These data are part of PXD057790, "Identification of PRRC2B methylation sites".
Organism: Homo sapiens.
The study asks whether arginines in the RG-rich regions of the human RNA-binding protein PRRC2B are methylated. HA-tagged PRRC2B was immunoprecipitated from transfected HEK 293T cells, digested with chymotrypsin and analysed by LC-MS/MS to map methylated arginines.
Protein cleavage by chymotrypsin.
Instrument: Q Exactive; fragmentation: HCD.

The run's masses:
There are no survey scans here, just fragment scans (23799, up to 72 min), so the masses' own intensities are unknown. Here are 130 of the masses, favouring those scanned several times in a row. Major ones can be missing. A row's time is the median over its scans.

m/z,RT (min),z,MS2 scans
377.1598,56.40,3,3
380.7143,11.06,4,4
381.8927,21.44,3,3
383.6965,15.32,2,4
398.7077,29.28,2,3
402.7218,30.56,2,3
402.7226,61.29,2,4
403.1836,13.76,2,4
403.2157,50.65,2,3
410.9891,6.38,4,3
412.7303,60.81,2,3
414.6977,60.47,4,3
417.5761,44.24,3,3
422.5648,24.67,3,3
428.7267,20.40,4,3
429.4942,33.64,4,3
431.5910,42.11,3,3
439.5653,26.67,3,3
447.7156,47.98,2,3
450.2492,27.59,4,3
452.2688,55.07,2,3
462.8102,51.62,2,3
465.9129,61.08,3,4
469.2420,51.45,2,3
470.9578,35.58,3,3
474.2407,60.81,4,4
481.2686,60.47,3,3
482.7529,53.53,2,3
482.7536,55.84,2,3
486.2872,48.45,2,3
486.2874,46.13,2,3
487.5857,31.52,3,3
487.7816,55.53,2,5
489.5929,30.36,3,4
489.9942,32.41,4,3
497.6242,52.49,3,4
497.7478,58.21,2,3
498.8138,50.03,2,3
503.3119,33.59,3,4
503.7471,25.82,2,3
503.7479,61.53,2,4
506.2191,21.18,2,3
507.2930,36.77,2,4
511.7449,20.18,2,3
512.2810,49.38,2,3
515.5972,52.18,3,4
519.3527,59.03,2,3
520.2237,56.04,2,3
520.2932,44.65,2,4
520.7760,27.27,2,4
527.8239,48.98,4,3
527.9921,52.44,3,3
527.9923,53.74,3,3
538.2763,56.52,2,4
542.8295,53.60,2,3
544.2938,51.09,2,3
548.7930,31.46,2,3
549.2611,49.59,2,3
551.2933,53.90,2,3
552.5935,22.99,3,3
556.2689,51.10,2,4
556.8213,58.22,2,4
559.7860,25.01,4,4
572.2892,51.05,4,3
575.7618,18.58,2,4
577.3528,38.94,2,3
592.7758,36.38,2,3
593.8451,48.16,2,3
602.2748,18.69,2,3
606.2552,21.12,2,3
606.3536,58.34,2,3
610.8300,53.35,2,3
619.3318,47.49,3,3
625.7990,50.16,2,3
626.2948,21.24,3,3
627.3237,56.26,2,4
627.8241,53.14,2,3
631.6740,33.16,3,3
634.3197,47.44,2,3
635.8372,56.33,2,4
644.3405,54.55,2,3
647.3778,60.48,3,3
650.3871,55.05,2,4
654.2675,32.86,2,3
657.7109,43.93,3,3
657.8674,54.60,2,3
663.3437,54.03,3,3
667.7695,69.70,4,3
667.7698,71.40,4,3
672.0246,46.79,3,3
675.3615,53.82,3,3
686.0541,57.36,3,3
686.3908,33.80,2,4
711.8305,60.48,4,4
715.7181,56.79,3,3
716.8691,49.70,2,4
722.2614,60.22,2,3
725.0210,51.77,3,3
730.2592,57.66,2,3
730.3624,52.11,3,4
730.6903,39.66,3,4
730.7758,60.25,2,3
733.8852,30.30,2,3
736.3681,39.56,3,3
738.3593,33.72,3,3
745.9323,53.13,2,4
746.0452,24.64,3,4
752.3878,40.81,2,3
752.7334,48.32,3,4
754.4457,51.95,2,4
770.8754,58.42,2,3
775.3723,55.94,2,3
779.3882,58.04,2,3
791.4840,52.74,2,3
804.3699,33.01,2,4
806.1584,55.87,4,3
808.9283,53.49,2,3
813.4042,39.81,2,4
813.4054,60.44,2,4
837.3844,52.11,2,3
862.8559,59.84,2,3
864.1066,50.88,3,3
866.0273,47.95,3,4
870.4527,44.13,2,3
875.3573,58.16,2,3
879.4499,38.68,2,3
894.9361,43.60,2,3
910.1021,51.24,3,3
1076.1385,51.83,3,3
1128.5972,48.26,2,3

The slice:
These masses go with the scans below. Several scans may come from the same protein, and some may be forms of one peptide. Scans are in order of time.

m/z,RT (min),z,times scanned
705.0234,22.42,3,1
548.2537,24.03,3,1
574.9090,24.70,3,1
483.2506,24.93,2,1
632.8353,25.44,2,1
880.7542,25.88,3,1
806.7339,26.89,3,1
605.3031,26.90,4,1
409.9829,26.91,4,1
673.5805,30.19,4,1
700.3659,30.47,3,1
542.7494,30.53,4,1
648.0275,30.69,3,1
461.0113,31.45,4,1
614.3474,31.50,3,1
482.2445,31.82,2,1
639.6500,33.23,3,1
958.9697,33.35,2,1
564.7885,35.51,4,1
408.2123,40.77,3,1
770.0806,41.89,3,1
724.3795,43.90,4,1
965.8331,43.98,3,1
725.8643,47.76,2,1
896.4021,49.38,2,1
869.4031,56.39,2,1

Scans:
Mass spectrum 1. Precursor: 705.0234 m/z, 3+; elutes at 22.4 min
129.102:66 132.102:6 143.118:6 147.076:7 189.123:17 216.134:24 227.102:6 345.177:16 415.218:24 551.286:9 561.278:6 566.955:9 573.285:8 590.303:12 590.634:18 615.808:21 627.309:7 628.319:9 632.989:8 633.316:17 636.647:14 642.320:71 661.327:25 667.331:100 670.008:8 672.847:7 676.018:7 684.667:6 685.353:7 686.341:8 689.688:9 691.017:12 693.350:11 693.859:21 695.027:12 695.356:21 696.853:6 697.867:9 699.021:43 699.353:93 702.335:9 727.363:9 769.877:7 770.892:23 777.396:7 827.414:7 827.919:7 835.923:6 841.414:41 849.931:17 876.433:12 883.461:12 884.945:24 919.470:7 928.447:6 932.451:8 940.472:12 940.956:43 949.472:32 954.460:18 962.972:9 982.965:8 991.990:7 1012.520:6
Plausible peptides:
1. SKEVEERSRERPSQPEGL (0.99)
Source protein: Eukaryotic translation initiation factor 4 gamma 1 (EIF4G1, Q04637)
Peak labels: precursor-17(3+) 699.353, y16-17(2+) 940.956, precursor-18(3+) 699.021, b7-17 841.414, y16(2+) 949.472, y4 415.218, y15(2+) 884.945, b2 216.134, y13(2+) 770.892, b10(2+) 615.808, b11(2+) 693.859, y15(3+) 13C 590.634, b16-17(2+) 954.460, y2 189.123, b14(2+) 849.931, y16(3+) 633.316, b3 345.177, y15(3+) 590.303, y16-18(2+) 940.472, y8 883.461, y15-17(2+) 876.433, y11(2+) 628.319, y7 727.363, b6 702.335, b16(2+) 962.972, b9(2+) 551.286, y12-17(2+) 697.867, b17-17(2+) 982.965, b5 573.285, y17(3+) 676.018, b11-17(2+) 685.353, b13-17(2+) 777.396, y1 132.102, internal-PE 227.102, b8-17 928.447

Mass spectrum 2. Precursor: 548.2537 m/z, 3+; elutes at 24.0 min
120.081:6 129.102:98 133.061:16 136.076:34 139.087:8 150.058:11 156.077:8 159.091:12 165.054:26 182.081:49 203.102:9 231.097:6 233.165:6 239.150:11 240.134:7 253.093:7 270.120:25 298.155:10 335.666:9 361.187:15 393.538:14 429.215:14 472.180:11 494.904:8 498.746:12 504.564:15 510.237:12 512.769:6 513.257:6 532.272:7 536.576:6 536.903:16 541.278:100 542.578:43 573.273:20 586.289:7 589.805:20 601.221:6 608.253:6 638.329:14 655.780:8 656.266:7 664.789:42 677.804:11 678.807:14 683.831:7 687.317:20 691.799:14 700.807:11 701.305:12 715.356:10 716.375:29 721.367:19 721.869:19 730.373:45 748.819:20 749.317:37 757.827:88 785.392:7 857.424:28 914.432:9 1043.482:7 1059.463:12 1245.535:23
Plausible peptides:
1. KWLREAEEESDHN (0.99)
Source protein: Eukaryotic translation initiation factor 4 gamma 1 (EIF4G1, Q04637)
Peak labels: y12(2+) 757.827, precursor-17(3+) 542.578, y11(2+) 664.789, y12-17(2+) 749.317, y2 270.120, b11(2+) 687.317, y12-18(2+) 748.819, y1 133.061, b11-17(2+) 678.807, imm W 159.091, y4 472.180, b2-17 298.155, y11-18(2+) 655.780, y11-17(2+) 656.266, b9(2+) 586.289, y2-17 253.093, y5 601.221, y10(2+) 608.253, b8-17(2+) 513.257, b8-18(2+) 512.769

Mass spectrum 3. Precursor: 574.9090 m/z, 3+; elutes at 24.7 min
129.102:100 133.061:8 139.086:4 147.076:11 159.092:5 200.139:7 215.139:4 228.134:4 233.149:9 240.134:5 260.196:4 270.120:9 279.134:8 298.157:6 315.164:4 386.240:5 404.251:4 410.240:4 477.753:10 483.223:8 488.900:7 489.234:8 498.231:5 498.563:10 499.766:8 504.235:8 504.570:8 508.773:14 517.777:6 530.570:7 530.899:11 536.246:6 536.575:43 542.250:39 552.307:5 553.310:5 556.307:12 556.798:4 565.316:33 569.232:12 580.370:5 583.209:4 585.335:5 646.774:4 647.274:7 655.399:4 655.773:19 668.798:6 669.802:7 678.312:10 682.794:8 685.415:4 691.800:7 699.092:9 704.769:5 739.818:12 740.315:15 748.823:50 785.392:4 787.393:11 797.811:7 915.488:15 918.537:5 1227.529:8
Compared with scan 2, this peptide measures about 79.97 Da heavier. Recurring here: scan 2's y1 and y2. Shifted by that mass, divided by the ion's charge: that scan's y11(2+) to 704.769, y12(2+) to 797.811.
Plausible peptides:
1. KWLREAEEES[Phospho]DHN (0.95)
Source protein: Eukaryotic translation initiation factor 4 gamma 1 (EIF4G1, Q04637)
Peak labels: y12-98(2+) 748.823, precursor-98(3+) 542.250, precursor-17(3+) 569.232, b11-98(2+) 678.312, y2 270.120, y1 133.061, y12(2+) 797.811, b2-17 298.157, imm W 159.092, y11(2+) 704.769, y5-98 583.209

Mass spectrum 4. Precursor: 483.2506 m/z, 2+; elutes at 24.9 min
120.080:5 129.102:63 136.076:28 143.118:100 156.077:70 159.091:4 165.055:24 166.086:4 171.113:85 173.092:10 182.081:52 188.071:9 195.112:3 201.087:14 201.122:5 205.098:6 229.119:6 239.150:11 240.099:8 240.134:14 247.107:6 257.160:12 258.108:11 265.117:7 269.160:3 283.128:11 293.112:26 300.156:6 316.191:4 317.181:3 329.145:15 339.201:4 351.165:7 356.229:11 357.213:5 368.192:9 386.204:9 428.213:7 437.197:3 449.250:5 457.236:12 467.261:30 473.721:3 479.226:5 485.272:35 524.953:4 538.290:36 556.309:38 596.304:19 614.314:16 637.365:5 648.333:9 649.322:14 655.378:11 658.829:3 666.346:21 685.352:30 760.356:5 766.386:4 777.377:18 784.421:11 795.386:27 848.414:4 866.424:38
Plausible peptides:
1. VAEQKVEY (0.99)
Source protein: Eukaryotic translation initiation factor 4 gamma 1 (EIF4G1, Q04637)
Peak labels: a2 143.118, b2 171.113, y1 182.081, y7 866.424, b5 556.309, y4 538.290, internal-EQKV 485.272, imm Y 136.076, y6 795.386, y2-18 293.112, y5 666.346, y6-18 777.377, internal-AEQ 329.145, y5-17 649.322, internal-AE 201.087, internal-QK 257.160, b6 655.378, internal-EQ 258.108, internal-QKV 356.229, b7 784.421, internal-AE-28 173.092, y5-18 648.333, internal-EQK-18 368.192, internal-EQK 386.204, internal-EQ-18 240.099, b4 428.213, internal-VE 229.119, b3 300.156, internal-KVE 357.213, b6-18 637.365, internal-VE-28 201.122, y7-18 848.414, internal-KVE-18 339.201

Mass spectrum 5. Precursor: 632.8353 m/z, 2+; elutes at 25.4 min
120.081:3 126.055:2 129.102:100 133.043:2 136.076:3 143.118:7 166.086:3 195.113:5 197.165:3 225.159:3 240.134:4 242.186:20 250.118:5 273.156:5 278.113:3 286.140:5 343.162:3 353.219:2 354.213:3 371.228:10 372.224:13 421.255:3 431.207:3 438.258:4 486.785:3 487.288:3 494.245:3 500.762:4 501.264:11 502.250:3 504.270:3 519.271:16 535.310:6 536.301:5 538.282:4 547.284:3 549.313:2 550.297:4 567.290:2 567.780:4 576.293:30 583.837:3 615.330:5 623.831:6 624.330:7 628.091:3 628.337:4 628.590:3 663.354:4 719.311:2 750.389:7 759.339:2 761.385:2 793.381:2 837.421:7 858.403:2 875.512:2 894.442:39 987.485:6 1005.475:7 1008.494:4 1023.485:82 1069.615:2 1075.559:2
Plausible peptides:
1. LKEGSSNQRVF (0.99)
Source protein: Eukaryotic translation initiation factor 4 gamma 1 (EIF4G1, Q04637)
Peak labels: y9 1023.485, y8 894.442, y10(2+) 576.293, b2 242.186, b3 371.228, y6 750.389, y7 837.421, y9-18 1005.475, precursor-18(2+) 13C 624.330, precursor-18(2+) 623.831, b10(2+) 550.297, b9(2+) 500.762, y10-17(2+) 567.780, y5 663.354, imm F 120.081, b2-17 225.159, y3 421.255, y1 166.086, b3-18 353.219, y4 549.313, y10-18(2+) 567.290

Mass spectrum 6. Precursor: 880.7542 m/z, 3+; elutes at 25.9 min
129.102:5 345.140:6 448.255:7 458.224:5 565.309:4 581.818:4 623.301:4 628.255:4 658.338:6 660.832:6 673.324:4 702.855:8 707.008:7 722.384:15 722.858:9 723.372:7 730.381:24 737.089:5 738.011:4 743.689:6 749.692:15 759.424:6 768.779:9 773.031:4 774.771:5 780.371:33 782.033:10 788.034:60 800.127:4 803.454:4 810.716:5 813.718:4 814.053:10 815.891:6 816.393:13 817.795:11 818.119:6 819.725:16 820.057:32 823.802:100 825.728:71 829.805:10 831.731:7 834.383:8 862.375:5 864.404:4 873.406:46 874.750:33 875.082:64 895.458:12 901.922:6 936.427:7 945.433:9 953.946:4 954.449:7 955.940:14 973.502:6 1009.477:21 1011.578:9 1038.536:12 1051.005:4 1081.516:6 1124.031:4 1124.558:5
Plausible peptides:
1. SKRTAADKDRGEEDADGSKTQDLF (0.99)
Source protein: Eukaryotic translation initiation factor 4 gamma 1 (EIF4G1, Q04637)
Peak labels: precursor-17(3+) 875.082, b16(2+) 873.406, precursor-18(3+) 874.750, b14(2+) 780.371, b7 730.381, b19(2+) 1009.477, y17(2+) 955.940, y8 895.458, b18(2+) 945.433, b13(2+) 722.858, y15(2+) 834.383, b18-18(2+) 936.427, y10 1081.516, b9 973.502, b17(2+) 901.922, internal-TQD 345.140, b12(2+) 658.338, b15(2+) 815.891, internal-TQDL 458.224, b20-18(2+) 1051.005, y5 623.301, b10(2+) 565.309, b16-18(2+) 864.404, b21(2+) 1124.031

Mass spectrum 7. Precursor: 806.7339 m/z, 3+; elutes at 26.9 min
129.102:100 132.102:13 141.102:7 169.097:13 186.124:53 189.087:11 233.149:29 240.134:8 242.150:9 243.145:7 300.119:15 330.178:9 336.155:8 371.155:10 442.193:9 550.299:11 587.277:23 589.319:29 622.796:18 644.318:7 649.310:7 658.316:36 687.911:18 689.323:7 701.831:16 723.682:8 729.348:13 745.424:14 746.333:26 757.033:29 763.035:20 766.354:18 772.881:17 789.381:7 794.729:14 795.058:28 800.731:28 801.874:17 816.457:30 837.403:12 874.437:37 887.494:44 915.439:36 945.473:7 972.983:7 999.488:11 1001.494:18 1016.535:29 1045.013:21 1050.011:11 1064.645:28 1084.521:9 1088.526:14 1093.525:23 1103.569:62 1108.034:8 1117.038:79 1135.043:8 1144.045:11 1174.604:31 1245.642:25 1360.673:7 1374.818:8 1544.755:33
Plausible peptides:
1. GKGSSGGSGAKPSDAASEAARPATSTL (0.99)
Source protein: Eukaryotic translation initiation factor 4 gamma 1 (EIF4G1, Q04637)
Peak labels: y25(2+) 1117.038, y11 1103.569, b2 186.124, y9 887.494, b11 874.437, b16(2+) 658.316, b21(2+) 915.439, y16 1544.755, y12 1174.604, y8 816.457, y10 1016.535, y2 233.149, y6 589.319, precursor-18(3+) 800.731, y13 1245.642, b25(2+) 1093.525, b14(2+) 587.277, y23(2+) 1045.013, b15(2+) 622.796, b18(2+) 766.354, y22(2+) 1001.494, y16(2+) 772.881, b19(2+) 801.874, b17(2+) 701.831, internal-PSD 300.119, y7 745.424, y24(2+) 1088.526, b2-17 169.097, y1 132.102, b24(2+) 1050.011, b23(2+) 999.488, internal-TS 189.087, b26(2+) 1144.045, internal-PSDA 371.155, b25-18(2+) 1084.521, b4 330.178, internal-PSDAA 442.193, y25-18(2+) 1108.034, b26-18(2+) 1135.043, y21(2+) 972.983, y14 1360.673, b3 243.145, b16-18(2+) 649.310

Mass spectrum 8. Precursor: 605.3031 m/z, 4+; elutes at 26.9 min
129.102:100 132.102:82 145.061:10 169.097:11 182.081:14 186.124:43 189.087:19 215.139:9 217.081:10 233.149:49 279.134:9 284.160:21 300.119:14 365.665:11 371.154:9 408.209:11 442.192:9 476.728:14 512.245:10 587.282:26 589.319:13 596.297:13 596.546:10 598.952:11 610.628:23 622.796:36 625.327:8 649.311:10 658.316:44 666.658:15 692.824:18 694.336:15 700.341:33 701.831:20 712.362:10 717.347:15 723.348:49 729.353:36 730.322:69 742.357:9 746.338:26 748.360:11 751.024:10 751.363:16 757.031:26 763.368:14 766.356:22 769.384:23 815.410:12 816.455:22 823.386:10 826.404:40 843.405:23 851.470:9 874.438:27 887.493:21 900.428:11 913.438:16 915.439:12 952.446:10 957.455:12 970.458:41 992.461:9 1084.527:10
The same neutral mass as scan 7, at another charge and at about the same time. Shared peaks include scan 7's b17(2+), b18(2+), b21(2+), y1, y2, y6, y8 and y9.
Plausible peptides:
1. GKGSSGGSGAKPSDAASEAARPATSTL (0.99)
Source protein: Eukaryotic translation initiation factor 4 gamma 1 (EIF4G1, Q04637)
Peak labels: y1 132.102, y2 233.149, b16(2+) 658.316, b2 186.124, b15(2+) 622.796, b25(3+) 729.353, b24(3+) 700.341, b11 874.438, b14(2+) 587.282, b10 746.338, b21(3+) 610.628, b18(2+) 766.356, y8 816.455, y9 887.493, b17(2+) 701.831, internal-TS 189.087, b17-18(2+) 692.824, b23(3+) 666.658, internal-PSD 300.119, y6 589.319, b21(2+) 915.439, b2-17 169.097, internal-SE 217.081, b16-18(2+) 649.311, internal-GS 145.061, b25-18(2+) 1084.527, y2-18 215.139, internal-PSDAA 442.192, internal-PSDA 371.154

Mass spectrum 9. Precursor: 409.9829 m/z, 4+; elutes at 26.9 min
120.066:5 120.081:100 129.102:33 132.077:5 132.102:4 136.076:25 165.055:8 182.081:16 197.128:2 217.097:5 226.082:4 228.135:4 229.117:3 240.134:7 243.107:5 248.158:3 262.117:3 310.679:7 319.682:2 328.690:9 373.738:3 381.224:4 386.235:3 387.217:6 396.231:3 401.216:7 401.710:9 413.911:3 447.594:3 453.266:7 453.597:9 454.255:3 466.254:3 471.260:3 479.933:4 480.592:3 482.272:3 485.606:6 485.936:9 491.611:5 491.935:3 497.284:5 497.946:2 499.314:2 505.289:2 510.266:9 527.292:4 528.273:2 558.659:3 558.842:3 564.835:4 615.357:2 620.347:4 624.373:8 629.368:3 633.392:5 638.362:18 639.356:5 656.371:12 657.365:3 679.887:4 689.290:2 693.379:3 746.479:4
Plausible peptides:
1. FNQMEKIIKEKKT (0.95)
Source protein: Eukaryotic translation initiation factor 4 gamma 1 (EIF4G1, Q04637)
Peak labels: imm F 120.081, y10(2+) 624.373, y5 633.392, y12(3+) 497.284, y1 120.066, y11-17(2+) 679.887, y6 746.479, b2 262.117, y2 248.158, y6(2+) 373.738, y10-18(2+) 615.357, y4 505.289

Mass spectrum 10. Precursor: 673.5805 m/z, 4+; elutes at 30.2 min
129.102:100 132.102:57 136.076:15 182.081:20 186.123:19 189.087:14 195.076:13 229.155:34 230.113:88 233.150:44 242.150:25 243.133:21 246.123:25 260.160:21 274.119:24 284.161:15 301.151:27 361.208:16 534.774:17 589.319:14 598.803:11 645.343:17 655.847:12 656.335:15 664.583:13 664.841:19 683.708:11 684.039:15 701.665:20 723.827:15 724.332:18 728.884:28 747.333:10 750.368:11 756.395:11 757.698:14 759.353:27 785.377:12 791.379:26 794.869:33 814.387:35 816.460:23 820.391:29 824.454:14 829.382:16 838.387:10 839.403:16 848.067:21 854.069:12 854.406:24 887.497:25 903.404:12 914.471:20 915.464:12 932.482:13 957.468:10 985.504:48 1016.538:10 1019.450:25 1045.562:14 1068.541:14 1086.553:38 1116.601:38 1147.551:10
Against scan 8, the neutral mass is about 273.11 Da heavier. Shared peaks include that scan's y1, y2, y6, y8 and y9. Shifted by that mass, divided by the ion's charge: that scan's b10 to 1019.450 (b12 here), b11 to 1147.551 (b13 here), b14(2+) to 723.827 (b16(2+) here), b15(2+) to 759.353 (b17(2+) here), b16(2+) to 794.869 (b18(2+) here).
Plausible peptides:
1. SWGKGSSGGSGAKPSDAASEAARPATSTL (0.99)
Source protein: Eukaryotic translation initiation factor 4 gamma 1 (EIF4G1, Q04637)
Peak labels: y1 132.102, y2 233.150, y11-17 1086.553, b18(2+) 794.869, b27(3+) 820.391, b17(2+) 759.353, b26(3+) 791.379, y9 887.497, b12 1019.450, a2 246.123, b28(3+) 13C 854.406, b2 274.119, y8 816.460, b23(3+) 701.665, b16(2+) 13C 724.332, b19-18(2+) 829.382, b16(2+) 723.827, y6 589.319, b25(3+) 757.698, b28(3+) 854.069, b19(2+) 838.387, y10 1016.538, b13 1147.551, b8 747.333
Looks chimeric with: TQALDRQTATQL (2+, m/z 673.36): b2 230.113, y2 260.160, b3 301.151, y3 361.208, b8 914.471, y8 932.482, b9 985.504, y9 1045.562, y10 1116.601

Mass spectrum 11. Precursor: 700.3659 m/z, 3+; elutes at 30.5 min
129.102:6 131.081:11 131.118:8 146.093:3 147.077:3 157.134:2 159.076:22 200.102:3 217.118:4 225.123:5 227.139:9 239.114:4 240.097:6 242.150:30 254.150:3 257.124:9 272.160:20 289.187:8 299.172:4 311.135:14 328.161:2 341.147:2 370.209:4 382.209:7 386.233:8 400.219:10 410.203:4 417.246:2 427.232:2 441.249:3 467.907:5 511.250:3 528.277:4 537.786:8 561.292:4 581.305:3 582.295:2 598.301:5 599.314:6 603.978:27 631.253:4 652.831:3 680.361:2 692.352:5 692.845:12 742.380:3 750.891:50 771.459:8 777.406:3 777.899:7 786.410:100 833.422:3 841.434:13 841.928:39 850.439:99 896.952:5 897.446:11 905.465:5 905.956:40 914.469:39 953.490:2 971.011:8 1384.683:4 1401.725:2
Plausible peptides:
1. SALQQAVPTESTDNRRVVQ (0.99)
Source protein: Eukaryotic translation initiation factor 4 gamma 1 (EIF4G1, Q04637)
Peak labels: y14(2+) 786.410, y15(2+) 850.439, y13(2+) 750.891, y16-17(2+) 905.956, y16(2+) 914.469, y15-17(2+) 841.928, internal-LQ 242.150, b2 159.076, b3 272.160, y15-18(2+) 841.434, y12-17(2+) 692.845, a2 131.081, b4 400.219, internal-QQ 257.124, y9(2+) 537.786, y6(2+) 386.233, y6 771.459, y17(2+) 971.011, b4-18 382.209, y14-17(2+) 777.899, b6 599.314, y12-18(2+) 692.352, y16-18(2+) 905.465, internal-QAV 299.172, y12-17 1384.683, internal-LQQ 370.209, b5 528.277, internal-PTESTD 631.253, b6-18 581.305, y13-17(2+) 742.380, y14-18(2+) 777.406, b3-18 254.150, internal-QA 200.102, b5-17 511.250, y11(2+) 652.831, y1 147.077, internal-ALQQ 441.249, internal-QQA 328.161, internal-QQAV 427.232

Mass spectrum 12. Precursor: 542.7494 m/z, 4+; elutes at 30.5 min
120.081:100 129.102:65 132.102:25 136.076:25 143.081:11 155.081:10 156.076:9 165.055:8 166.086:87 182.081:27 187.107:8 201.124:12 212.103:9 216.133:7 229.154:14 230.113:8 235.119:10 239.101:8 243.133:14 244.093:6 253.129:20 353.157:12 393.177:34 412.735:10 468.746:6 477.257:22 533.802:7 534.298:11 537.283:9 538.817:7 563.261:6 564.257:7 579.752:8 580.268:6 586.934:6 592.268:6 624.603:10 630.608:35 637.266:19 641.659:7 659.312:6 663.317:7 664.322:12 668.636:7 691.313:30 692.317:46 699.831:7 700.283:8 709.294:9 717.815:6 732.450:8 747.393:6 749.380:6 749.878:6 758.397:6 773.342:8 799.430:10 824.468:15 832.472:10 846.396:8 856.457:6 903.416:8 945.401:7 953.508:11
Against scan 6, this peptide measures about 472.27 Da lighter. Shifted by that mass, divided by the ion's charge: that scan's b15(2+) to 579.752 (b11(2+) here), b16(2+) to 637.266 (b12(2+) here), b18(2+) to 709.294 (b14(2+) here), b19(2+) to 773.342 (b15(2+) here).
Plausible peptides:
1. AADKDRGEEDADGSKTQDLF (0.90)
Source protein: Eukaryotic translation initiation factor 4 gamma 1 (EIF4G1, Q04637)
Peak labels: imm F 120.081, y1 166.086, b18(3+) 630.608, b12(2+) 637.266, b2 143.081, b14(2+) 709.294, b11(2+) 579.752, b14-18(2+) 700.283, b15(2+) 773.342, a3 230.113, b18(2+) 945.401, b17(3+) 592.268, internal-ADG 244.093

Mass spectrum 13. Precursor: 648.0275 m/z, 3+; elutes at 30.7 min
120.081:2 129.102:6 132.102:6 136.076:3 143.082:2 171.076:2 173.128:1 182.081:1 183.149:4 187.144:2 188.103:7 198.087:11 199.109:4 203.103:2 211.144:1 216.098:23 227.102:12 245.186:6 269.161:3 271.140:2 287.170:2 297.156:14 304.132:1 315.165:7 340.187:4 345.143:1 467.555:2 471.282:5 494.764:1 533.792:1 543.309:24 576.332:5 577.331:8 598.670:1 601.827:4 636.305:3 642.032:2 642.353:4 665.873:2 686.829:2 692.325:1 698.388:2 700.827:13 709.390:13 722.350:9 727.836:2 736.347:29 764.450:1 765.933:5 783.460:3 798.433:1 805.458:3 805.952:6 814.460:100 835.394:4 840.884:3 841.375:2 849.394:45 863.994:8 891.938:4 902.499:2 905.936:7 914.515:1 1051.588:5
Plausible peptides:
1. NTVPISKGSRPIDTSRLT (0.99)
Source protein: Eukaryotic translation initiation factor 4 gamma 1 (EIF4G1, Q04637)
Peak labels: y15(2+) 814.460, y15(3+) 543.309, b2 216.098, b3-18 297.156, y13(2+) 709.390, b2-18 198.087, y16(2+) 863.994, y5 577.331, a2 188.103, b3 315.165, y15-17(2+) 805.952, y14(2+) 765.933, y16(3+) 576.332, internal-PI-28 183.149, precursor-17(3+) 642.353, y11(2+) 601.827, y15-18(2+) 805.458, y12(2+) 665.873, a3 287.170, y8 902.499, internal-PI 211.144, y17(2+) 914.515

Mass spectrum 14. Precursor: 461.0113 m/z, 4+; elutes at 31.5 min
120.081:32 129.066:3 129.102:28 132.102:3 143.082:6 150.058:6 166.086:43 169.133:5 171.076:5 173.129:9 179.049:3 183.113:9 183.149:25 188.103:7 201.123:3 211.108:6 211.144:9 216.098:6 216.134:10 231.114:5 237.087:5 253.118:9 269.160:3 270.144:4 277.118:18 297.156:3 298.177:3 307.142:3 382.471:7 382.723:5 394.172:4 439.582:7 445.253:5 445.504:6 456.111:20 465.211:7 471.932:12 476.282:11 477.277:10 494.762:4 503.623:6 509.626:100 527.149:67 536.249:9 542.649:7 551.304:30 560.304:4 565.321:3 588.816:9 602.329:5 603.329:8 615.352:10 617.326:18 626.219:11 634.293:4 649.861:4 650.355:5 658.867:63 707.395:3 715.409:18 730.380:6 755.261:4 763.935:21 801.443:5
Relative to scan 13, the neutral mass is about 101.04 Da lighter. Shared peaks include that scan's b2. Moved by the same mass, divided by the ion's charge: that scan's y5 to 476.282 (y4 here), y8 to 801.443 (y7 here), y11(2+) to 551.304 (y10(2+) here), y12(2+) to 615.352 (y11(2+) here), y13(2+) to 658.867 (y12(2+) here).
Plausible peptides:
1. NTVPISKGSRPIDTSRL (0.99)
Source protein: Eukaryotic translation initiation factor 4 gamma 1 (EIF4G1, Q04637)
Peak labels: y14(3+) 509.626, y12(2+) 658.867, y10(2+) 551.304, y14(2+) 763.935, y13(2+) 715.409, y4 476.282, y11(2+) 615.352, y13(3+) 477.277, a2 188.103, y15(3+) 542.649, y14(4+) 382.471, y12(3+) 439.582, b2 216.098, y12-17(2+) 650.355, y14(4+) 13C 382.723, y7 801.443, y12-18(2+) 649.861, internal-TVP 298.177, y1 132.102, b3-18 297.156

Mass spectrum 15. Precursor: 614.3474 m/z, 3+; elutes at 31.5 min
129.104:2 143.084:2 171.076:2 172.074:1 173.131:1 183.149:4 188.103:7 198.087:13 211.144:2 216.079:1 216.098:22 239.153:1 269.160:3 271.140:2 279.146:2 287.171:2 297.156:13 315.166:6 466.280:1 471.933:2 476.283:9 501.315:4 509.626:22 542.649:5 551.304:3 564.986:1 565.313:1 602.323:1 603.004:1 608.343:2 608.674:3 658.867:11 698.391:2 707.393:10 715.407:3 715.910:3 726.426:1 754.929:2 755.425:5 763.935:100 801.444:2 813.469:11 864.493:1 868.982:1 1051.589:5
Same neutral mass as scan 14, in a different charge state and at about the same time. Shared peaks include that scan's y4, y7, y10(2+), y12(2+), y13(2+), y14(2+), y14(3+) and y15(3+).
Plausible peptides:
1. NTVPISKGSRPIDTSRL (0.90)
Source protein: Eukaryotic translation initiation factor 4 gamma 1 (EIF4G1, Q04637)
Peak labels: y14(2+) 763.935, y14(3+) 509.626, b2 216.098, b3-18 297.156, b2-18 198.087, y12(2+) 658.867, y15(2+) 813.469, y4 476.283, a2 188.103, b3 315.166, y14-17(2+) 755.425, y15(3+) 542.649, internal-PI-28 183.149, y10(2+) 551.304, y13(2+) 13C 715.910, precursor-17(3+) 608.674, y13(2+) 715.407, y14-18(2+) 754.929, precursor-18(3+) 608.343, internal-PI 211.144, a3 287.171, y7 801.444

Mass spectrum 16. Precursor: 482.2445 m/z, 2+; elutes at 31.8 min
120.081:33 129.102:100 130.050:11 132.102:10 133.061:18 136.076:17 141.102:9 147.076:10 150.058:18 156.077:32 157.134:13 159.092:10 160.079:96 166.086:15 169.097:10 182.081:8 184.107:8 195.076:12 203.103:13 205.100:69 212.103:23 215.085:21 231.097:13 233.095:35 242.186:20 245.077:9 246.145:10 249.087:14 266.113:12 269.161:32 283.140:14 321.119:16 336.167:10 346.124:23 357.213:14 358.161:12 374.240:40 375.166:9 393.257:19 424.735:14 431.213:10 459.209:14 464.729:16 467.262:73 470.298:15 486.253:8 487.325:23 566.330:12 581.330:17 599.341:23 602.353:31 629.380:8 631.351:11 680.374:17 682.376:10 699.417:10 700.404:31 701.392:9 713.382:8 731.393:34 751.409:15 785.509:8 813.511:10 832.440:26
Plausible peptides:
1. MTEDIKLN (0.99)
Source protein: Eukaryotic translation initiation factor 4 gamma 1 (EIF4G1, Q04637)
Peak labels: a2 205.100, y3 374.240, b2 233.095, y6 731.393, y5 602.353, y7 832.440, y4 487.325, internal-TED 346.124, b2-18 215.085, y1 133.061, y4-17 470.298, internal-TEDI 459.209, y3-17 357.213, internal-EDI 358.161, y2 246.145, internal-EDIK 486.253, y6-18 713.382

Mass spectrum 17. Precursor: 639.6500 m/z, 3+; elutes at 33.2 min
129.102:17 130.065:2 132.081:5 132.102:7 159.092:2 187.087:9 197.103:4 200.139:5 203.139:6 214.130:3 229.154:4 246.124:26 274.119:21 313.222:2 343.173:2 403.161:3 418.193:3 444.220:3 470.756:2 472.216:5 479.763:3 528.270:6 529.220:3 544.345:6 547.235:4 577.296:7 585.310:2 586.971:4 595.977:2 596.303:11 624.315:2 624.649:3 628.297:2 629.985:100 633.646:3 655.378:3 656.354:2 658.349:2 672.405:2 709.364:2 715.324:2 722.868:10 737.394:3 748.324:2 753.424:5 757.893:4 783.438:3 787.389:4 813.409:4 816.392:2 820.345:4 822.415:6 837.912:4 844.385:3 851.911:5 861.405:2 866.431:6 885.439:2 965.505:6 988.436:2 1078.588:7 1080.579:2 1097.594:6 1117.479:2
Plausible peptides:
1. SWESSKDPAEQQGKGVAL (0.99)
Source protein: Eukaryotic translation initiation factor 4 gamma 1 (EIF4G1, Q04637)
Peak labels: a2 246.124, b2 274.119, y1 132.102, y2 203.139, y16(2+) 822.415, y11 1097.594, y6 544.345, y15(2+) 757.893, b7 820.345, y16-18(2+) 813.409, internal-SSKD 418.193, b3 403.161, y8-17 783.438, y7-17 655.378, precursor-18(3+) 633.646, b10 1117.479, b9 988.436, y7 672.405, imm W 159.092

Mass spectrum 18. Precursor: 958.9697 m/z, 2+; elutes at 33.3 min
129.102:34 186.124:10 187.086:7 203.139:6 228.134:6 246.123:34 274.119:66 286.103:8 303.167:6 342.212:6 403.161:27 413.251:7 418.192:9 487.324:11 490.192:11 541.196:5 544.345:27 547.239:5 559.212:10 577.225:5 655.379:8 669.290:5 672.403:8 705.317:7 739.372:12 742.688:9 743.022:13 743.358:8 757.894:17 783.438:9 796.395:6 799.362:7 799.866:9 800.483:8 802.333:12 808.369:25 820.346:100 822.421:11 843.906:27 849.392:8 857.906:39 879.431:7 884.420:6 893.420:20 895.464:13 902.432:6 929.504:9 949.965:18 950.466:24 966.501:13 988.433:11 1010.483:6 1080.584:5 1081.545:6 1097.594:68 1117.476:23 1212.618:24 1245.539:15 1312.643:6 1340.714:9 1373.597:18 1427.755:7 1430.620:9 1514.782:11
The same neutral mass as scan 17, in a different charge state and at about the same time. Shared peaks include scan 17's b9, b10, y2, y6, y7, y11, y15(2+) and y16(2+).
Plausible peptides:
1. SWESSKDPAEQQGKGVAL (0.99)
Source protein: Eukaryotic translation initiation factor 4 gamma 1 (EIF4G1, Q04637)
Peak labels: b7 820.346, y11 1097.594, b2 274.119, b16(2+) 857.906, a2 246.123, y6 544.345, b3 403.161, b15(2+) 808.369, y12 1212.618, precursor-17(2+) 950.466, b10 1117.476, b17(2+) 893.420, b12 1373.597, precursor-18(2+) 949.965, y15(2+) 757.894, b11 1245.539, b7-18 802.333, b4 490.192, b9 988.433, y5 487.324, y16(2+) 822.421, y15 1514.782, internal-GK 186.124, b5-18 559.212, y8-17 783.438, internal-SSKD 418.192, b15-18(2+) 13C 799.866, y9 929.504, b13 1430.620, y13 1340.714, b16-17(2+) 849.392, y7-17 655.379, y7 672.403, b6 705.317, b15-18(2+) 799.362, y14 1427.755, y2 203.139, b17-18(2+) 884.420, internal-SSK 303.167, internal-GKGV 342.212, internal-GVA 228.134, b5 577.225

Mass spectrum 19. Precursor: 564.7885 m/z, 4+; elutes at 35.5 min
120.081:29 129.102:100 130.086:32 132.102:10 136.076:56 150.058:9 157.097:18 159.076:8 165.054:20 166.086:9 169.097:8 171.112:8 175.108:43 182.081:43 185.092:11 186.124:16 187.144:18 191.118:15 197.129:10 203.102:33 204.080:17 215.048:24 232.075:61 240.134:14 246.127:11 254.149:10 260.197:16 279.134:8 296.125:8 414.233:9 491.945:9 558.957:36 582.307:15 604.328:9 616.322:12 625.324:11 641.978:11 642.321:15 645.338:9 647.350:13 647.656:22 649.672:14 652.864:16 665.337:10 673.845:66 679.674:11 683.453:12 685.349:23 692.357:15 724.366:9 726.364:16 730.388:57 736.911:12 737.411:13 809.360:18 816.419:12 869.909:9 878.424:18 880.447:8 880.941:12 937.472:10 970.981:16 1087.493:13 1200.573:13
Plausible peptides:
1. TTIGKDLDFEKAKPRMDQY (0.90)
Source protein: Eukaryotic translation initiation factor 4 gamma 1 (EIF4G1, Q04637) (or a close relative)
Peak labels: imm Y 136.076, a2 175.108, y1 182.081, b2 203.102, imm F 120.081, y17(3+) 685.349, y16(3+) 647.656, y14(2+) 878.424, y6 809.360, y16(2+) 970.981, b18(3+) 692.357, b17(3+) 649.672, b2-18 185.092, y14-17(2+) 869.909, internal-IGKD 414.233

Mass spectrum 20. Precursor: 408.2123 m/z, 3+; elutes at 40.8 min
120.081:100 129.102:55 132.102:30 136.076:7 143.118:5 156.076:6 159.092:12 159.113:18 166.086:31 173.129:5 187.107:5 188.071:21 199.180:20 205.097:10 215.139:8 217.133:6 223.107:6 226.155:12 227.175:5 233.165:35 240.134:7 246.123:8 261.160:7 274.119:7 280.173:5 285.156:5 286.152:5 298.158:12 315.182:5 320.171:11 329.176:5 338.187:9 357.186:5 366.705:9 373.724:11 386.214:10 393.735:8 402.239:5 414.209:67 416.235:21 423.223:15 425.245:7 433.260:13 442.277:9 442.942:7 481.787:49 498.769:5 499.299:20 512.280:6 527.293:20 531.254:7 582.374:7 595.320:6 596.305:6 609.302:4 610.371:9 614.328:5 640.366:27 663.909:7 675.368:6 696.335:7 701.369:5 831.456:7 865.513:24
Plausible peptides:
1. REAGLSWKEF (0.99)
Source protein: Eukaryotic translation initiation factor 4 gamma 1 (EIF4G1, Q04637)
Peak labels: imm F 120.081, b4 414.209, y1 166.086, b5 527.293, a5 499.299, y3 423.223, imm W 159.092, a4 386.214, internal-SWKE 531.254, y5 696.335, b3 357.186, b6 614.328, b2 286.152, y4 609.302

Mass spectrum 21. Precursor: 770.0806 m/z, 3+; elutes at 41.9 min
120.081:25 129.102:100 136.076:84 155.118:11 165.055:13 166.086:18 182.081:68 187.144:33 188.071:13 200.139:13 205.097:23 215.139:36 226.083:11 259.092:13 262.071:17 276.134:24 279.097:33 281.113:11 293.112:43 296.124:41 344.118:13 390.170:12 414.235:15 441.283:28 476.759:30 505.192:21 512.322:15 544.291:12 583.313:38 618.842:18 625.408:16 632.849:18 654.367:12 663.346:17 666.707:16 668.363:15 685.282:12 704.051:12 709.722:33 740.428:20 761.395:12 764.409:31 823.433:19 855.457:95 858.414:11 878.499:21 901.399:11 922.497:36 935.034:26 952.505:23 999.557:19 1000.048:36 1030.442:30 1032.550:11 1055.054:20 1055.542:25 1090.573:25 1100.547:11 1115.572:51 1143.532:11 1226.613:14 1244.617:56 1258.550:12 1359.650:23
Plausible peptides:
1. KAALSEEELEKKSKAIIEEY (0.90)
Source protein: Eukaryotic translation initiation factor 4 gamma 1 (EIF4G1, Q04637)
Peak labels: imm Y 136.076, y1 182.081, y2-18 293.112, b6-17 583.313, precursor-17(3+) 764.409, y8(2+) 476.759, b17(2+) 935.034, y19(2+) 1090.573, y8 952.505, b16(2+) 878.499, y18(2+) 1055.054, b18(2+) 999.557, b2 200.139, b10 1100.547, b8 858.414
Looks chimeric with: KGVGVALDDPYENY (2+, m/z 770.37): y2 296.124, b5 441.283, b6 512.322, b7 625.408, y5 685.282, b8 740.428, b9 855.457, b11 1115.572, b12 1244.617

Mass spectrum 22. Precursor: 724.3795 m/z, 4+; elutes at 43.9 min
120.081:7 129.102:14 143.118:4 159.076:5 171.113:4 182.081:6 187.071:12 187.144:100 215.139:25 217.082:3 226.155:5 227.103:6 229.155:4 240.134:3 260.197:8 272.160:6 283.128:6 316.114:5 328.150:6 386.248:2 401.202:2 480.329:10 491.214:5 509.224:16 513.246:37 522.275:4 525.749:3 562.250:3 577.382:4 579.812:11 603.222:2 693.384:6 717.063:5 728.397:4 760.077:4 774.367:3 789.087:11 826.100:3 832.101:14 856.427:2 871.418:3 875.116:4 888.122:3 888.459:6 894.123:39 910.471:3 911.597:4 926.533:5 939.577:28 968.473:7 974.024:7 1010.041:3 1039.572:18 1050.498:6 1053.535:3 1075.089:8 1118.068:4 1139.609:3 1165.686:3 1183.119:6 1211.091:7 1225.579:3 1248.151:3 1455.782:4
Plausible peptides:
1. TLGEESEAPGQRALPSEELNRQLEKL (0.90)
Source protein: Eukaryotic translation initiation factor 4 gamma 1 (EIF4G1, Q04637)
Peak labels: a2 187.144, y24(3+) 894.123, b2 215.139, y18(2+) 1039.572, y22(3+) 832.101, internal-GE 187.071, y21(3+) 789.087, y19(2+) 1075.089, y2 260.197, y21(2+) 1183.119, y18(3+) 693.384, b3 272.160, y19(3+) 717.063, internal-GEE 316.114, internal-GE-28 159.076, y12 1455.782, y20(3+) 760.077, y23(3+) 875.116, y12(2+) 728.397, internal-LG-28 143.118, internal-LG 171.113, internal-ES 217.082, y20(2+) 1139.609, b4 401.202

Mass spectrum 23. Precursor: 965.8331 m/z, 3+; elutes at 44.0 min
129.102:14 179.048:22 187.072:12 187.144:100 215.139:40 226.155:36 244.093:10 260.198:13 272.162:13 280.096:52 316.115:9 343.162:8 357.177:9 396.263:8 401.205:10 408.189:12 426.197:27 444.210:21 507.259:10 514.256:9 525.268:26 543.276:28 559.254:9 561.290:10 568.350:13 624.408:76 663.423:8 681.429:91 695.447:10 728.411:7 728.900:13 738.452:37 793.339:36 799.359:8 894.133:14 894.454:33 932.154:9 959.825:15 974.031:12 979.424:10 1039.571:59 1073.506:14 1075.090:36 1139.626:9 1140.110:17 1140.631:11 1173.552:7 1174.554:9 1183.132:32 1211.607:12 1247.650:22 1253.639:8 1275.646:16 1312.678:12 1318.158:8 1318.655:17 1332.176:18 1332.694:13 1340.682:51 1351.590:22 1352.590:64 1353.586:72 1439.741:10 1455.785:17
Plausible peptides:
1. TLGEESEAPGQRALPSEELNRQLEKL with an M+1 precursor (0.90)
Source protein: Eukaryotic translation initiation factor 4 gamma 1 (EIF4G1, Q04637)
Peak labels: a2 187.144, y18(2+) 1039.571, y24(2+) 1340.682, b2 215.139, y19(2+) 1075.090, y21(2+) 1183.132, y22(2+) 1247.650, y24-17(2+) 1332.176, b24(2+) 13C 1318.655, y12 1455.785, precursor-17(3+) 959.825, y2 260.198, b3 272.162, b4 401.205, internal-GEE 316.115, y20(2+) 1139.626, internal-ELN 357.177, b23(2+) 1253.639, b24(2+) 1318.158, b8-18 799.359

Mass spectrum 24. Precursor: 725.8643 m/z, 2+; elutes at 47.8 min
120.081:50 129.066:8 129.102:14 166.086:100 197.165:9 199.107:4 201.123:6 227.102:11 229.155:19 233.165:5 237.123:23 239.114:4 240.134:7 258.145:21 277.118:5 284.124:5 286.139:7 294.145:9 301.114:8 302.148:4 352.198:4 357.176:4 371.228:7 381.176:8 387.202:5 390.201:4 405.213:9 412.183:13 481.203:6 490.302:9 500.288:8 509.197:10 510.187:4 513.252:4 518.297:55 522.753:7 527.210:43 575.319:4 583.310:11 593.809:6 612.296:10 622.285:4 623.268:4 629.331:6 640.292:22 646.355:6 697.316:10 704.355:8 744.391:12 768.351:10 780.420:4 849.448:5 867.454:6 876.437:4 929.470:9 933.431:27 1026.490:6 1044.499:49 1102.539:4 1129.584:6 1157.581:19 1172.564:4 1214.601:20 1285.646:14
Plausible peptides:
1. KEFLPEGQDIGAF (0.99)
Source protein: Eukaryotic translation initiation factor 4 gamma 1 (EIF4G1, Q04637)
Peak labels: y1 166.086, b4 518.297, imm F 120.081, b9 1044.499, internal-PEGQD 527.210, y9 933.431, y2 237.123, internal-PEGQDI 640.292, b2 258.145, b11 1214.601, b10 1157.581, b12 1285.646, internal-PEGQ 412.183, b6 744.391, internal-PE 227.102, a4 490.302, b8 929.470, y3 294.145, b3 405.213, internal-GQD 301.114, internal-GA 129.066, b4-18 500.288, b9(2+) 522.753, b2-18 240.134, internal-DIG 286.139, b9-18 1026.490, a10 1129.584, internal-EF 277.118, internal-PEG 284.124, b3-18 387.202, internal-QDI 357.176, internal-EFL 390.201, internal-PE-28 199.107

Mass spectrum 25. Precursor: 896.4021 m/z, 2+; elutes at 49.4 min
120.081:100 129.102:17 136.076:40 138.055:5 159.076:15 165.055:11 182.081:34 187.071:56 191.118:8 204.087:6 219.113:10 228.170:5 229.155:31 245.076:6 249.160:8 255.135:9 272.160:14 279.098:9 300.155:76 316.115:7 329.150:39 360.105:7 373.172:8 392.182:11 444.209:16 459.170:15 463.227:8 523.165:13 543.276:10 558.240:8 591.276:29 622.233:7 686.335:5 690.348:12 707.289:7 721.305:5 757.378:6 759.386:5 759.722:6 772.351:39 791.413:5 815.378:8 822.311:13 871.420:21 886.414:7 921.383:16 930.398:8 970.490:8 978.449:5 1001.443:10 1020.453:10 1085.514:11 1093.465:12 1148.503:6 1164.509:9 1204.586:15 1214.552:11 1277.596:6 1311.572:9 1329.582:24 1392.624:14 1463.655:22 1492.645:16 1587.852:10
Plausible peptides:
1. DALYDEDVVKEDAFY (0.99)
Source protein: Eukaryotic translation initiation factor 4 gamma 1 (EIF4G1, Q04637)
Peak labels: imm F 120.081, b3 300.155, b2 187.071, imm Y 136.076, y2 329.150, y6 772.351, y1 182.081, y11 1329.582, b13 1463.655, y7 871.420, internal-KEDA 444.209, y12 1492.645, b8 921.383, a2 159.076, internal-DEDV 459.170, b12 1392.624, a3 272.160, internal-YDED 523.165, b7 822.311, y9 1085.514, internal-LYD 392.182, y10 1214.552, internal-AF 219.113, b9 1020.453, internal-YD 279.098, y11-18 1311.572, internal-AF-28 191.118, y8 970.490, internal-KED 373.172, internal-EDA 316.115, internal-DED 360.105, b6 707.289, b11 1277.596, internal-DE 245.076, internal-VK 228.170

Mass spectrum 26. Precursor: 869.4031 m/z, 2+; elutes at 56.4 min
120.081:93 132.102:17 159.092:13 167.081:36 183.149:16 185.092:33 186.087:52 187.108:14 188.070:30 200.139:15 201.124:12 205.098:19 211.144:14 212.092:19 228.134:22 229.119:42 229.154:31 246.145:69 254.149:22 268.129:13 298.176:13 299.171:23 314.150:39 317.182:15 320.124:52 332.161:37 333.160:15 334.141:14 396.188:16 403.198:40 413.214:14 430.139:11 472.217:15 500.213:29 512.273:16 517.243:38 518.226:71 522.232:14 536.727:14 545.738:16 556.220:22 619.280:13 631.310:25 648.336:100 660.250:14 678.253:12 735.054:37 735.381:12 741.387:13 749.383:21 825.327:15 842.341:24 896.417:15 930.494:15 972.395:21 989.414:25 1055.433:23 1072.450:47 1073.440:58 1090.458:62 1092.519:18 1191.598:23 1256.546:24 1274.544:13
Plausible peptides:
1. QGINC[Carbamidomethyl]GPDFTPSFANL (0.90)
Source protein: Eukaryotic translation initiation factor 4 gamma 1 (EIF4G1, Q04637)
Peak labels: y6 648.336, imm F 120.081, y2 246.145, b10 1090.458, b10-17 1073.440, b2 186.087, b10-18 1072.450, y2-17 229.119, internal-PSFA 403.198, internal-PSF-18 314.150, internal-PSFAN 517.243, internal-PSF 332.161, internal-PS-18 167.081, internal-PS 185.092, y6-17 631.310, b9 989.414, b8 842.341, b12-18 1256.546, b3 299.171, y2-18 228.134, b5-17 556.220, y7 749.383, b9-17 972.395, y1 132.102, b4-17 396.188, y3 317.182, b8-17 825.327, b4 413.214, b12 1274.544, internal-C[Carbamidomethyl]GPD 430.139

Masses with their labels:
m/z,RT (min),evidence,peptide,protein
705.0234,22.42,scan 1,SKEVEERSRERPSQPEGL,EIF4G1
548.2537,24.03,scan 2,KWLREAEEESDHN,EIF4G1
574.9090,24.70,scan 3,KWLREAEEES[Phospho]DHN,EIF4G1
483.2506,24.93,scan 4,VAEQKVEY,EIF4G1
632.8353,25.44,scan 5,LKEGSSNQRVF,EIF4G1
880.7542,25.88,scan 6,SKRTAADKDRGEEDADGSKTQDLF,EIF4G1
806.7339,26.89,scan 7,GKGSSGGSGAKPSDAASEAARPATSTL,EIF4G1
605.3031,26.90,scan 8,GKGSSGGSGAKPSDAASEAARPATSTL,EIF4G1
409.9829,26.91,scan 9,FNQMEKIIKEKKT,EIF4G1
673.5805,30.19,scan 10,SWGKGSSGGSGAKPSDAASEAARPATSTL,EIF4G1
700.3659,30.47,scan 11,SALQQAVPTESTDNRRVVQ,EIF4G1
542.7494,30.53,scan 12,AADKDRGEEDADGSKTQDLF,EIF4G1
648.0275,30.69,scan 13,NTVPISKGSRPIDTSRLT,EIF4G1
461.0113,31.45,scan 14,NTVPISKGSRPIDTSRL,EIF4G1
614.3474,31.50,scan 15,NTVPISKGSRPIDTSRL,EIF4G1
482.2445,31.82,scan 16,MTEDIKLN,EIF4G1
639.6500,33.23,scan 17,SWESSKDPAEQQGKGVAL,EIF4G1
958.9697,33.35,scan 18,SWESSKDPAEQQGKGVAL,EIF4G1
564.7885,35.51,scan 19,TTIGKDLDFEKAKPRMDQY,EIF4G1 (or a close relative)
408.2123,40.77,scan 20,REAGLSWKEF,EIF4G1
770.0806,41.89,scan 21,KAALSEEELEKKSKAIIEEY,EIF4G1
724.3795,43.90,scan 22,TLGEESEAPGQRALPSEELNRQLEKL,EIF4G1
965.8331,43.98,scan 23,TLGEESEAPGQRALPSEELNRQLEKL with an M+1 precursor,EIF4G1
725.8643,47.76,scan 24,KEFLPEGQDIGAF,EIF4G1
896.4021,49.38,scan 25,DALYDEDVVKEDAFY,EIF4G1
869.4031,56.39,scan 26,QGINC[Carbamidomethyl]GPDFTPSFANL,EIF4G1

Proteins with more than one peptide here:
- Scans 1, 2, 3, 4, 5, 6, 7, 8, 9, 10, 11, 12, 13, 14, 15, 16, 17, 18, 19, 20, 21, 22, 23, 24, 25 and 26: 21 peptides of Eukaryotic translation initiation factor 4 gamma 1 (EIF4G1, Q04637). These scans cover residues 658-673, 721-728, 738-761, 940-971, 1053-1070, 1092-1120, 1124-1142, 1187-1204, 1234-1253, 1397-1461, 1547-1579 and 1587-1599 of its 1599 residues. 1 of the peptides could also come from a close relative.